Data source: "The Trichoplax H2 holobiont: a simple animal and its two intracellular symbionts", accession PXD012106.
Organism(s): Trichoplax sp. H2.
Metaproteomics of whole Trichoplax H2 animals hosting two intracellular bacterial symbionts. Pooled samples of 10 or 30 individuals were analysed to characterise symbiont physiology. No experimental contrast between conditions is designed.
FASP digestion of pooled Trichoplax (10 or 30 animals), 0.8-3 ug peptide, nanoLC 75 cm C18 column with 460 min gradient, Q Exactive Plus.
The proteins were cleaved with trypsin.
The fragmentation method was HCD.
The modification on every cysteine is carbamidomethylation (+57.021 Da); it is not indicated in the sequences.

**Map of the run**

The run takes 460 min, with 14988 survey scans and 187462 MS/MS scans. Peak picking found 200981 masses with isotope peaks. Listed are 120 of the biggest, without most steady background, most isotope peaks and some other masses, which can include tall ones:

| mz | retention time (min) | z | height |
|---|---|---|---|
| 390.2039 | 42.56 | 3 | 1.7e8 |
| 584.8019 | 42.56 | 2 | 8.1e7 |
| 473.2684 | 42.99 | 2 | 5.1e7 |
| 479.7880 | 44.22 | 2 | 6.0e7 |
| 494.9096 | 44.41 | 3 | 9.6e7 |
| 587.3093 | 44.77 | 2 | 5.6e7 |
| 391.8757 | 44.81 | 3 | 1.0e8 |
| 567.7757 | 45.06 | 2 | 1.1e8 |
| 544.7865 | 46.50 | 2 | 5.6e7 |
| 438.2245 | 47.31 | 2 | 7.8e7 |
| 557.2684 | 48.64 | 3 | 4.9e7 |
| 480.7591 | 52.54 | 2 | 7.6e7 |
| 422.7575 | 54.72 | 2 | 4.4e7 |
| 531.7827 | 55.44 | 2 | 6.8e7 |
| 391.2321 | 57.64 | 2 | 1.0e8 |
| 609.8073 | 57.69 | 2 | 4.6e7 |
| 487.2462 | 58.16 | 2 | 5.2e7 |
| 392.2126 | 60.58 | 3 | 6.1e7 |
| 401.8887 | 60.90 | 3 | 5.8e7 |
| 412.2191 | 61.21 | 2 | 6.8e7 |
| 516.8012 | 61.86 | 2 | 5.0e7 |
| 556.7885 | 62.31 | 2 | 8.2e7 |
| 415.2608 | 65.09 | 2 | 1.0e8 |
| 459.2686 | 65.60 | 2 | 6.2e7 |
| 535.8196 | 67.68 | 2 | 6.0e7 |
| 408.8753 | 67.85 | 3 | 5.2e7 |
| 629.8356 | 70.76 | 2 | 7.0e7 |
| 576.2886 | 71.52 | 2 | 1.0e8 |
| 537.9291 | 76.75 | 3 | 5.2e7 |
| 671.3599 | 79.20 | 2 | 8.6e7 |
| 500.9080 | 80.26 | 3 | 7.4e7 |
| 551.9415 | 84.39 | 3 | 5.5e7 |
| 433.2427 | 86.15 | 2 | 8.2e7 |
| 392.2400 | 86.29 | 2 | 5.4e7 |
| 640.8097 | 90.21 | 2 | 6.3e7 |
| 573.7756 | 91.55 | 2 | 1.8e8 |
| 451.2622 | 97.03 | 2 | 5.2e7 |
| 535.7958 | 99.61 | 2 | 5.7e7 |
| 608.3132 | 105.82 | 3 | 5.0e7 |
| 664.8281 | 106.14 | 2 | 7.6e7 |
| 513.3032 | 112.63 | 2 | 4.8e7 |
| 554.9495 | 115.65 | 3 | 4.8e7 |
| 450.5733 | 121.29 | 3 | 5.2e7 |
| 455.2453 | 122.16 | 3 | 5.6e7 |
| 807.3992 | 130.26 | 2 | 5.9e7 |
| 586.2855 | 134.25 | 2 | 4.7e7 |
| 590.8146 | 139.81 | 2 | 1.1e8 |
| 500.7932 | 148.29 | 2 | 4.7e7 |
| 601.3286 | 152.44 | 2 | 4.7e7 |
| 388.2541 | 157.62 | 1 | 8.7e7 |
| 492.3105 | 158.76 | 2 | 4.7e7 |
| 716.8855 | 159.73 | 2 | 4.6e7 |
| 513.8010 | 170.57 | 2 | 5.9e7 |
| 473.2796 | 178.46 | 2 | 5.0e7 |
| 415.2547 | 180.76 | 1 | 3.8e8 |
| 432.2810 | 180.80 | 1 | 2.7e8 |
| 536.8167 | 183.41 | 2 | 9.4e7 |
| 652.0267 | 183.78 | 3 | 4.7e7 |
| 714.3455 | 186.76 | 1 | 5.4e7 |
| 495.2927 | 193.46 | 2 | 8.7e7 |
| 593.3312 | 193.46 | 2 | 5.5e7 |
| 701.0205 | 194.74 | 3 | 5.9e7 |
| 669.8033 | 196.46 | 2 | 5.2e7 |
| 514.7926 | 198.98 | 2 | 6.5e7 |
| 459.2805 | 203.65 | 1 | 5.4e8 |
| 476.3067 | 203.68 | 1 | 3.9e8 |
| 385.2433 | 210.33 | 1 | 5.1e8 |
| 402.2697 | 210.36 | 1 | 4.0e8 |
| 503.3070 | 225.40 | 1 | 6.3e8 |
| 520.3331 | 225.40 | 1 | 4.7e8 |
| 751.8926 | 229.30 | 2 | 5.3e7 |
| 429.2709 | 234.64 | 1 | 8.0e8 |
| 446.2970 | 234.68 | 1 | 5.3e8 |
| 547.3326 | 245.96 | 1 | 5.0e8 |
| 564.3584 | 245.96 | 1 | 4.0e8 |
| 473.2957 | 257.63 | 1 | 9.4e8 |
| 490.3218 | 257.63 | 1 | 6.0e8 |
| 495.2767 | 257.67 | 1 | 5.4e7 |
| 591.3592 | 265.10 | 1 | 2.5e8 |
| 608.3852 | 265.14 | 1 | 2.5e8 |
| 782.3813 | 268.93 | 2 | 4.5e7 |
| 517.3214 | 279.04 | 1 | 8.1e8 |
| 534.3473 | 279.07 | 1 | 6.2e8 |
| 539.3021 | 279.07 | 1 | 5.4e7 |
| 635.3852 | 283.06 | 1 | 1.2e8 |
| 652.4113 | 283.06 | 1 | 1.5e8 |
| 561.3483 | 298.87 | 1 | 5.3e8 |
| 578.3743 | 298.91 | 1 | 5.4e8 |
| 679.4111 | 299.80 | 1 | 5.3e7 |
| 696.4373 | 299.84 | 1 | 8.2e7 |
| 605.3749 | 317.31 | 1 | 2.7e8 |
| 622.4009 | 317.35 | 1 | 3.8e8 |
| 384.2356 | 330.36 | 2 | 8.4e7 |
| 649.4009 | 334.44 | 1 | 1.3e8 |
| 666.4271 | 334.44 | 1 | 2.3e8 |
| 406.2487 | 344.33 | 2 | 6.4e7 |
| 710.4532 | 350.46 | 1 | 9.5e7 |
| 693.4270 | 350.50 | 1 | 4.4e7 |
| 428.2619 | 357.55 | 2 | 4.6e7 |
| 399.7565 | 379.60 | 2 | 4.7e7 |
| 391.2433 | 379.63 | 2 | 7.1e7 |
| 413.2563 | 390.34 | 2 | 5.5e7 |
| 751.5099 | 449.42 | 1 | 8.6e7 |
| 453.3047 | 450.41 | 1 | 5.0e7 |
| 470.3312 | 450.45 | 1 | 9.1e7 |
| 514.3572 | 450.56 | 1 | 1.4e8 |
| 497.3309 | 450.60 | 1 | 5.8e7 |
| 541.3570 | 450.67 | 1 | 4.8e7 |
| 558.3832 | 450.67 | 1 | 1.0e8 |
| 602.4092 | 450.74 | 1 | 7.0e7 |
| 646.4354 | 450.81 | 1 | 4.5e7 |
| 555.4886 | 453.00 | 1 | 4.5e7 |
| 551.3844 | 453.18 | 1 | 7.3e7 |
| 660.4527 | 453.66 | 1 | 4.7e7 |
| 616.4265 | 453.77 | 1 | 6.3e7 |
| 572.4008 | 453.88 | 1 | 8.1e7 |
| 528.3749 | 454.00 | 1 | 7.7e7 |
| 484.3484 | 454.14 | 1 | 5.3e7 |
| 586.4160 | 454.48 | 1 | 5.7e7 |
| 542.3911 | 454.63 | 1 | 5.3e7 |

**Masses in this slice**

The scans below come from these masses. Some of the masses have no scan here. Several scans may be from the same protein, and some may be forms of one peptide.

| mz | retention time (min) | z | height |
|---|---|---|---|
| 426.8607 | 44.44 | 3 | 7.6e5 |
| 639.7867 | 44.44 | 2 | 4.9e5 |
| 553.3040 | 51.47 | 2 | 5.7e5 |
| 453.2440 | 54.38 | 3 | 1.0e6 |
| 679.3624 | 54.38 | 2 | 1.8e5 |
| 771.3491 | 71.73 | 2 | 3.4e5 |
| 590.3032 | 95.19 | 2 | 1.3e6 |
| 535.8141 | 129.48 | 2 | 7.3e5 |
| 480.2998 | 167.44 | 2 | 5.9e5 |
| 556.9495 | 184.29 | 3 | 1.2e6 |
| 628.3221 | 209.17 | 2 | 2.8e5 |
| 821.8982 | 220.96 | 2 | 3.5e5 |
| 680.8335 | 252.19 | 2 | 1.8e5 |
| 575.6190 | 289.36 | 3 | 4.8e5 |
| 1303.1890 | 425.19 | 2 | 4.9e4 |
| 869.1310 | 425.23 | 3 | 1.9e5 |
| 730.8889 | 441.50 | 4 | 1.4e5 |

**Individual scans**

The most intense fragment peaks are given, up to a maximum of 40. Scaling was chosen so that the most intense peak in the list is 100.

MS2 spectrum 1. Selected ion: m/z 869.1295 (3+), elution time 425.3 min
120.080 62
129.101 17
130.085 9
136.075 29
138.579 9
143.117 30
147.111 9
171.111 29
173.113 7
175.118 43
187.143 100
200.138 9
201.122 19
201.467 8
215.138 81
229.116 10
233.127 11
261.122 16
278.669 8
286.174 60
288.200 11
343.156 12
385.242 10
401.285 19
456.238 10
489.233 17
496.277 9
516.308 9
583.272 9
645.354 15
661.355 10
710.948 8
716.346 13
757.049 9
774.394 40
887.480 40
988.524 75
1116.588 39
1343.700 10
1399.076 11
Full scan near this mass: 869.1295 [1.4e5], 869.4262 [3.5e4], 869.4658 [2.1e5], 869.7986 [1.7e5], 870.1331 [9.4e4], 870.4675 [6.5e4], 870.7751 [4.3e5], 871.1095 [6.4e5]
Labelled peaks:
175.118 → y1
288.200 → y2
401.285 → y3
516.308 → y4
645.354 → y5
774.394 → y6
887.480 → y7
988.524 → y8
1116.588 → y9
1343.700 → y11
215.138 → b2
286.174 → b3
385.242 → b4
661.355 → b6
496.277 → b5-H2O
187.143 → a2
143.117 → internal AV-CO
171.111 → internal AV
201.122 → internal VE-CO
229.116 → internal VE
233.127 → internal PY-CO
261.122 → internal PY
489.233 → internal PYID
120.080 → immonium F
136.075 → immonium Y
Peptide: TLAVEFPYIDLNLQTLEEDIIR (99%)

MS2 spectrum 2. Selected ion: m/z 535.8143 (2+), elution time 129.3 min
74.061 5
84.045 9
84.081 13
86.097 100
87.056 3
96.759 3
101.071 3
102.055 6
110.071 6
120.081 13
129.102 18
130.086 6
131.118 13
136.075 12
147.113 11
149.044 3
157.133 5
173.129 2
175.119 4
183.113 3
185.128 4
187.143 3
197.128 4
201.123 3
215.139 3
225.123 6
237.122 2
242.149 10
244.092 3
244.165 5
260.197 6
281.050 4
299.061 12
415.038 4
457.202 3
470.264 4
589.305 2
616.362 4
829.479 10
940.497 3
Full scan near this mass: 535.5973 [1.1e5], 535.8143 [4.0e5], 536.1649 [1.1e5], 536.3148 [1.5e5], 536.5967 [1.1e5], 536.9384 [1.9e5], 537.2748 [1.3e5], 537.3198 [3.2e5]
Labelled peaks:
147.113 → y1
260.197 → y2
616.362 → y5
829.479 → y7
242.149 → b2
129.102 → y1-H2O
130.086 → y1-NH3
470.264 → y8-H2O^2+
225.123 → b2-NH3
244.092 → internal NE
457.202 → internal NVNE
84.045 → immonium E-H2O
84.081 → immonium K-NH3
86.097 → immonium L/I
87.056 → immonium N
101.071 → immonium Q
102.055 → immonium E
Peptide: IQNVNEILK (99%)

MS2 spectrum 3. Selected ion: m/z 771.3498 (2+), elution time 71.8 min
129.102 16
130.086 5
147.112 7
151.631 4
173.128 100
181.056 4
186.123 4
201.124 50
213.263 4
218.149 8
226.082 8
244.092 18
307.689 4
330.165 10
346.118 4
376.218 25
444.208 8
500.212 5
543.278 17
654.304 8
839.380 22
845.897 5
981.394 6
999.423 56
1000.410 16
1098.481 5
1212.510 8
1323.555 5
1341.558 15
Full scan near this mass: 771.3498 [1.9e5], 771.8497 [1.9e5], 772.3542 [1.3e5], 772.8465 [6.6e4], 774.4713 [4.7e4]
Labelled peaks:
147.112 → y1
218.149 → y2
376.218 → y4
654.304 → y6
839.380 → y8
999.423 → y9
500.212 → y9^2+
1098.481 → y10
1212.510 → y11
1341.558 → y12
201.124 → b2
330.165 → b3
444.208 → b4
543.278 → b5
129.102 → y1-H2O
130.086 → y1-NH3
981.394 → y9-H2O
1323.555 → y12-H2O
173.128 → a2
226.082 → internal EN-H2O
244.092 → internal EN
346.118 → internal CGQ
Peptide: TVENVCGQYDGTAK (99%)

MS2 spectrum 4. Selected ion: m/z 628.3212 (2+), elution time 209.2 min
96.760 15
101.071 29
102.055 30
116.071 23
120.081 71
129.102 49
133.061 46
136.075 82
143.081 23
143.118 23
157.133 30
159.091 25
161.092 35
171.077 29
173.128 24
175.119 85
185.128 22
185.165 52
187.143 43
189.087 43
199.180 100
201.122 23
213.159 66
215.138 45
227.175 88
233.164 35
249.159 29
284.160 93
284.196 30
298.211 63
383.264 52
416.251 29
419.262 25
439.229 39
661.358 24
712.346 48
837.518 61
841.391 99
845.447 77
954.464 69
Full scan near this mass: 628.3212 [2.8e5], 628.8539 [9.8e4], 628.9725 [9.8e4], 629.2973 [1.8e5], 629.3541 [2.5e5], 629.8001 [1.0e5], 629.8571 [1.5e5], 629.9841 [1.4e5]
Labelled peaks:
175.119 → y1
439.229 → y3
712.346 → y5
841.391 → y6
954.464 → y7
189.087 → b2
171.077 → b2-H2O
284.160 → b3-H2O
161.092 → a2
102.055 → immonium E
136.075 → immonium Y
Peptide: STLLECLTYR (99%)

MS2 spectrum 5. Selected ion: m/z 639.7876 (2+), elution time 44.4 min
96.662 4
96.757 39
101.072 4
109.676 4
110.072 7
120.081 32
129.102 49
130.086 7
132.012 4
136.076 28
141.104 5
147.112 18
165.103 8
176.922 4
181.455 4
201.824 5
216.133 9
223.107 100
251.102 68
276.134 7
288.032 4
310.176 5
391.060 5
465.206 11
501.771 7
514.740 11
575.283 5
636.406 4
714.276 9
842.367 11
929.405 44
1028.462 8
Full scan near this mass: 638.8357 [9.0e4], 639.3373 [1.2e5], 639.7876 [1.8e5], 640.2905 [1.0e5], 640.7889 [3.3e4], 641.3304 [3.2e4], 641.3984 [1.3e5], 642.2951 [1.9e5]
Labelled peaks:
147.112 → y1
310.176 → y2
714.276 → y5
842.367 → y6
929.405 → y7
465.206 → y7^2+
1028.462 → y8
514.740 → y8^2+
251.102 → b2
129.102 → y1-H2O
130.086 → y1-NH3
223.107 → a2
216.133 → internal SK
136.076 → immonium Y
Peptide: SYVSKEDCYK (99%)

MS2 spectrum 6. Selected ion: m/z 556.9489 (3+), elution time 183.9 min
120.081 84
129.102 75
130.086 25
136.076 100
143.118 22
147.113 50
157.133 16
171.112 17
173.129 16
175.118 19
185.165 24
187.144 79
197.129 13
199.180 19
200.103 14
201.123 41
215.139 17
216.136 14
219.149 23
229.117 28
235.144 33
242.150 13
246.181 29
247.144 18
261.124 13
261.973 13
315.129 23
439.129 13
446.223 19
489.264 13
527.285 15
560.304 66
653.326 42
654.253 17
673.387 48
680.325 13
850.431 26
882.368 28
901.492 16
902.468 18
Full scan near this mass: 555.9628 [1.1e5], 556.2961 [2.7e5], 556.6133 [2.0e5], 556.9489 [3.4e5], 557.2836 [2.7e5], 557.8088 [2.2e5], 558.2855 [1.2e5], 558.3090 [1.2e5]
Labelled peaks:
147.113 → y1
246.181 → y2
489.264 → y4
560.304 → y5
673.387 → y6
901.492 → y8
216.136 → b2
654.253 → b5
882.368 → b7
129.102 → y1-H2O
130.086 → y1-NH3
315.129 → internal AQD
439.129 → internal DYC
136.076 → immonium Y
Peptide: SKDYCIDLLAQDVK via the M+1 peak (90%)

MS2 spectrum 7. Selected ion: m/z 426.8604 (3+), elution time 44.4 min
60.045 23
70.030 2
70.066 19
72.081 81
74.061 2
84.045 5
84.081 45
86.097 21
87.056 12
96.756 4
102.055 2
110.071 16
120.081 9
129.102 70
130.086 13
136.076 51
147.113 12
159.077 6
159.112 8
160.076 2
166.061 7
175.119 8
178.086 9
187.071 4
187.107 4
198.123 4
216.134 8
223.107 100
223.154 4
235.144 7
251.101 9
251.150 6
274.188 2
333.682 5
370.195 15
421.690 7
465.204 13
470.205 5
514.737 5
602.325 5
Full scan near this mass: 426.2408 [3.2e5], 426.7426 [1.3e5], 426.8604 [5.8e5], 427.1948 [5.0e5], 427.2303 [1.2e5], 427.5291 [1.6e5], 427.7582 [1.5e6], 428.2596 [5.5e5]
The same neutral mass as scan 5, at another charge and at about the same time. The peaks in common include that scan's b2, y1, y7^2+ and y8^2+.
Labelled peaks:
147.113 → y1
74.061 → y1^2+
470.205 → y3
421.690 → y6^2+
465.204 → y7^2+
514.737 → y8^2+
251.101 → b2
129.102 → y1-H2O
130.086 → y1-NH3
60.045 → a1
223.107 → a2
159.112 → internal VS-CO
187.107 → internal VS
198.123 → internal SK-H2O
216.134 → internal SK
72.081 → immonium V
84.045 → immonium E-H2O
84.081 → immonium K-NH3
102.055 → immonium E
136.076 → immonium Y
Peptide: SYVSKEDCYK (99%)

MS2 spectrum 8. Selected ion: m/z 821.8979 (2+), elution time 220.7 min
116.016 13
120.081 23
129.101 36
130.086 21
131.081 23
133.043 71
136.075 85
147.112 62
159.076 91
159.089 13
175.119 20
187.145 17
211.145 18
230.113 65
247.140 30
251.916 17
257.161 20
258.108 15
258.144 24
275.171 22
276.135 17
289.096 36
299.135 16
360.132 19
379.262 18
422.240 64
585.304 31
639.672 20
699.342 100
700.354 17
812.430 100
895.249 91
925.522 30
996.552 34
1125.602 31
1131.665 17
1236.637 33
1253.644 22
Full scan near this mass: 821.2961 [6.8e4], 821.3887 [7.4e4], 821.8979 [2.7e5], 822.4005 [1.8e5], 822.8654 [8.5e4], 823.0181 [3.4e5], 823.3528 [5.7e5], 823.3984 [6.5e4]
Labelled peaks:
147.112 → y1
275.171 → y2
422.240 → y3
585.304 → y4
699.342 → y5
812.430 → y6
925.522 → y7
996.552 → y8
1125.602 → y9
1253.644 → y10
159.076 → b2
230.113 → b3
129.101 → y1-H2O
130.086 → y1-NH3
257.161 → y2-H2O
258.144 → y2-NH3
1236.637 → y10-NH3
131.081 → a2
258.108 → internal QE
276.135 → internal FQ
289.096 → internal CQ
360.132 → internal ACQ
120.081 → immonium F
133.043 → immonium C(cam)
136.075 → immonium Y
Peptide: SAACQEALLNYFQK (99%)

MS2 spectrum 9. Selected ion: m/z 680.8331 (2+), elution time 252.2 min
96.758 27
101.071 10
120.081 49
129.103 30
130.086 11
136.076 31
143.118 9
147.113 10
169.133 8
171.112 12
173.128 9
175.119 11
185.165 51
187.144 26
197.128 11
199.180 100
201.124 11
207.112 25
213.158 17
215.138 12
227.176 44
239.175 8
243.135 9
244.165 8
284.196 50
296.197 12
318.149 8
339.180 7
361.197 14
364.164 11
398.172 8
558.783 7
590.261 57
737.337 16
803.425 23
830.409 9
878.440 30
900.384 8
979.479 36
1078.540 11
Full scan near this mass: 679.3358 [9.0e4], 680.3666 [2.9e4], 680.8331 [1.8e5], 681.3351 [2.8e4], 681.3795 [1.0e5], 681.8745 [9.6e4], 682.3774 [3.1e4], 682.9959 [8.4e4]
Labelled peaks:
147.113 → y1
364.164 → y3
590.261 → y5
737.337 → y6
900.384 → y7
227.176 → b2
129.103 → y1-H2O
130.086 → y1-NH3
296.197 → b3-H2O
199.180 → a2
173.128 → internal LS-CO
201.124 → internal LS
398.172 → internal SFY
120.081 → immonium F
136.076 → immonium Y
Peptide: LLSFYFPECGK (99%)

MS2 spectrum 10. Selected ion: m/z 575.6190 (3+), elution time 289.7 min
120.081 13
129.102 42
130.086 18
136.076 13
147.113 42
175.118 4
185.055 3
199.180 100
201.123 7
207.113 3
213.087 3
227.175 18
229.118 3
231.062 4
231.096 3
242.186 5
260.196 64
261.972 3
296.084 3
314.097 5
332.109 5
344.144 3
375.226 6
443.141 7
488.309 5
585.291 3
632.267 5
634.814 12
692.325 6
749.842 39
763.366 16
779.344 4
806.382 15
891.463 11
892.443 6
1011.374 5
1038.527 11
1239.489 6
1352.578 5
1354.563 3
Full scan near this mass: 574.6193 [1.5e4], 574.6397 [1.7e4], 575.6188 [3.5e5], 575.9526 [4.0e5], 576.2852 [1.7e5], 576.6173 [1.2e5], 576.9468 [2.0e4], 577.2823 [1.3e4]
Labelled peaks: no ion series assigned
Peptide: none found

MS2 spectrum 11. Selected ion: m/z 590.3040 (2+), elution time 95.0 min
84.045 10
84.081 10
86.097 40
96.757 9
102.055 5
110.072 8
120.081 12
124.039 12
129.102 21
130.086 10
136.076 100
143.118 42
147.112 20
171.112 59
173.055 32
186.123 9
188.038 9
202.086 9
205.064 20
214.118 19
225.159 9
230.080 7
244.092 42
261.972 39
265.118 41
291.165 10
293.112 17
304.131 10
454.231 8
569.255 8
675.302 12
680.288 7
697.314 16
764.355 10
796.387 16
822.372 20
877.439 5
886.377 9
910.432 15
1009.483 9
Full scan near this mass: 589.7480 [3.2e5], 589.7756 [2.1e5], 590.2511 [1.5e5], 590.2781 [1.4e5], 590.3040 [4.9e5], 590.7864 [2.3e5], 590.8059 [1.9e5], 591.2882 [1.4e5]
Labelled peaks:
147.112 → y1
291.165 → y3
454.231 → y4
569.255 → y5
697.314 → y6
796.387 → y7
910.432 → y8
1009.483 → y9
171.112 → b2
129.102 → y1-H2O
130.086 → y1-NH3
186.123 → y2-H2O
680.288 → y6-NH3
143.118 → a2
214.118 → internal VN
244.092 → internal QD
84.045 → immonium Q-NH3
84.081 → immonium K-NH3
136.076 → immonium Y
Peptide: VAVNVQDYSGK (99%)

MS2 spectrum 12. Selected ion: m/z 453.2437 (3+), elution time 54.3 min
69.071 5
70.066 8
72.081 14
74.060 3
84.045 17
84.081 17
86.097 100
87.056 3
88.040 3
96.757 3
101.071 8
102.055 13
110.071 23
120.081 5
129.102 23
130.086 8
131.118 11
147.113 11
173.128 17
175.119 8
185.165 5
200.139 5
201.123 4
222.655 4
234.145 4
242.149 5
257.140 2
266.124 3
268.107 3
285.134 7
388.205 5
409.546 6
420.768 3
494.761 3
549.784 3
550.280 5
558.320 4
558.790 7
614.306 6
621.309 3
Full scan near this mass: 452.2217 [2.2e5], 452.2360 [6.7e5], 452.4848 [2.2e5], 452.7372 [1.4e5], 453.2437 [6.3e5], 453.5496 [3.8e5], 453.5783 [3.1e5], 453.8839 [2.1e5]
Labelled peaks:
175.119 → y1
222.655 → y3^2+
388.205 → y6^2+
494.761 → y8^2+
558.790 → y9^2+
242.149 → b2
549.784 → y9-H2O^2+
550.280 → y9-NH3^2+
614.306 → y10-NH3^2+
72.081 → immonium V
84.045 → immonium E-H2O
86.097 → immonium L/I
87.056 → immonium N
88.040 → immonium D
101.071 → immonium Q
102.055 → immonium E
Peptide: IQQNVSEDRLR (99%)

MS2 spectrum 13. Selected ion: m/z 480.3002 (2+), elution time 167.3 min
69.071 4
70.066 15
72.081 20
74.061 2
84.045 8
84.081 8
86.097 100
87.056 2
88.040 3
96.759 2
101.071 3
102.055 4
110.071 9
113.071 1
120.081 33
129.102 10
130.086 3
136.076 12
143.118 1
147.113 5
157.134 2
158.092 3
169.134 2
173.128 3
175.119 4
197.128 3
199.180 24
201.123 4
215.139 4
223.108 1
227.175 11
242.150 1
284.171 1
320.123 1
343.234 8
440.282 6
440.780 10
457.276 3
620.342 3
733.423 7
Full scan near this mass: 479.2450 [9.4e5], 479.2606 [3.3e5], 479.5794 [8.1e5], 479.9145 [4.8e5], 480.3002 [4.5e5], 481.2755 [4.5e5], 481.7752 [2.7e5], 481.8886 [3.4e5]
Labelled peaks:
147.113 → y1
343.234 → y3
457.276 → y4
620.342 → y5
733.423 → y6
227.175 → b2
129.102 → y1-H2O
130.086 → y1-NH3
199.180 → a2
169.134 → internal PV-CO
197.128 → internal PV
70.066 → immonium P
72.081 → immonium V
84.081 → immonium K-NH3
86.097 → immonium L/I
87.056 → immonium N
136.076 → immonium Y
Peptide: ILLYNPVK (99%)

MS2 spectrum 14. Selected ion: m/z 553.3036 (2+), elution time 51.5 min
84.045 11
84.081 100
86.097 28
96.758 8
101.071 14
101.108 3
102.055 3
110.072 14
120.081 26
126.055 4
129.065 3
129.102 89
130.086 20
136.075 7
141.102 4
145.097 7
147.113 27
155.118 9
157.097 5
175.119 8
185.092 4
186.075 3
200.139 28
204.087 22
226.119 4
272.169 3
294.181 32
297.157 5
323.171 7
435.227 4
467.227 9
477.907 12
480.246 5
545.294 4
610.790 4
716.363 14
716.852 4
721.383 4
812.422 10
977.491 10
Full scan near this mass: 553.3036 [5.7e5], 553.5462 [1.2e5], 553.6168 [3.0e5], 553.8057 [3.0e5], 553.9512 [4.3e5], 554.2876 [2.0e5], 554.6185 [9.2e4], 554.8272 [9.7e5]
Labelled peaks:
147.113 → y1
294.181 → y2
480.246 → y4
721.383 → y6
977.491 → y9
812.422 → b8
129.102 → y1-H2O
130.086 → y1-NH3
101.108 → a1
84.045 → immonium E-H2O
84.081 → immonium K-NH3
86.097 → immonium L/I
101.071 → immonium Q
102.055 → immonium E
120.081 → immonium F
Peptide: KGAQLQGEFK (99%)

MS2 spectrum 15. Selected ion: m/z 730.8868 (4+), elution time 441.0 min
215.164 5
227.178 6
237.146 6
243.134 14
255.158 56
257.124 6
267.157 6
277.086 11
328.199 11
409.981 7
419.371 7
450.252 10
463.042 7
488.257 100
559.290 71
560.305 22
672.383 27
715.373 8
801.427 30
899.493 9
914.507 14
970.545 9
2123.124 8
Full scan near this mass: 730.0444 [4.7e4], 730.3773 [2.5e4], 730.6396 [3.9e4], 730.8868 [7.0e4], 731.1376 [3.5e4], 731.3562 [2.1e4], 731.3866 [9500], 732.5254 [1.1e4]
Labelled peaks:
488.257 → y5
559.290 → y6
672.383 → y7
801.427 → y8
914.507 → y9
715.373 → b8
899.493 → b10
970.545 → b11
243.134 → internal EI
257.124 → internal NAA
277.086 → internal M(ox)E
Peptide: VGAGAPVYLAAVM(ox)EYLAAEILELAGNAAR via the M+1 peak (90%)

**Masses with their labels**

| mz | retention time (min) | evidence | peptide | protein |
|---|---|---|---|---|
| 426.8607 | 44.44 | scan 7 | SYVSKEDCYK | DUF2278 family protein (B3RMN7) |
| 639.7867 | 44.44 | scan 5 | SYVSKEDCYK | DUF2278 family protein (B3RMN7) |
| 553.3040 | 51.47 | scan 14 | KGAQLQGEFK | Calponin-homology (CH) domain-containing protein (B3S726) |
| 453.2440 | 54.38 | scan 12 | IQQNVSEDRLR | Large ribosomal subunit protein mL44 (B3RQV8) |
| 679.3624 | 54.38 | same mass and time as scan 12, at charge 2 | IQQNVSEDRLR | Large ribosomal subunit protein mL44 (B3RQV8) |
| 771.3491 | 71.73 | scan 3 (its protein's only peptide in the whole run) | TVENVCGQYDGTAK | Uncharacterized protein (B3RQA7) (rests on one peptide) |
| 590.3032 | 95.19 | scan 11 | VAVNVQDYSGK | DUF2278 family protein (B3RMN7) |
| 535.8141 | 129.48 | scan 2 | IQNVNEILK | Calponin-homology (CH) domain-containing protein (B3S726) |
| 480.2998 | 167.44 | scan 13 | ILLYNPVK | Large ribosomal subunit protein mL44 (B3RQV8) |
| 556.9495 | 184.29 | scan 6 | SKDYCIDLLAQDVK via the M+1 peak | AB hydrolase-1 domain-containing protein (B3SEQ9) |
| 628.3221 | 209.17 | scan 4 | STLLECLTYR | ATP-binding cassette sub-family F member 2 (B3RQW3) |
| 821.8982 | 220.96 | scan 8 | SAACQEALLNYFQK | Large ribosomal subunit protein mL44 (B3RQV8) |
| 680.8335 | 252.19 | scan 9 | LLSFYFPECGK | ATP-binding cassette sub-family F member 2 (B3RQW3) |
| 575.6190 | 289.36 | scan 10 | not assigned | - |
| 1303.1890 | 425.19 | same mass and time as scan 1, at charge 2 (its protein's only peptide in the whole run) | TLAVEFPYIDLNLQTLEEDIIR | Uncharacterized protein (B3RRB8) (rests on one peptide) |
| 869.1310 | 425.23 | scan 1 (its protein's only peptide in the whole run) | TLAVEFPYIDLNLQTLEEDIIR | Uncharacterized protein (B3RRB8) (rests on one peptide) |
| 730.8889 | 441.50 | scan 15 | VGAGAPVYLAAVM(ox)EYLAAEILELAGNAAR via the M+1 peak | Histone H2A (B3S7K4) |

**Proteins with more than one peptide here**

- Scans 2 and 14: 2 peptides of Calponin-homology (CH) domain-containing protein (TRIADDRAFT_60013, B3S726, Trichoplax adhaerens). These scans cover residues 90-98 and 452-461 of its 773 residues.
- Scans 4 and 9: 2 peptides of ATP-binding cassette sub-family F member 2 (TRIADDRAFT_23034, B3RQW3, Trichoplax adhaerens). These scans cover residues 97-106 and 357-367 of its 588 residues.
- Scans 5, 7 and 11: 2 peptides of DUF2278 family protein (TRIADDRAFT_52868, B3RMN7, Trichoplax adhaerens). These scans cover residues 45-65 of its 206 residues.
- Scans 8, 12 and 13: 3 peptides of Large ribosomal subunit protein mL44 (TRIADDRAFT_54015, B3RQV8, Trichoplax adhaerens). These scans cover residues 93-103, 206-213 and 320-333 of its 366 residues.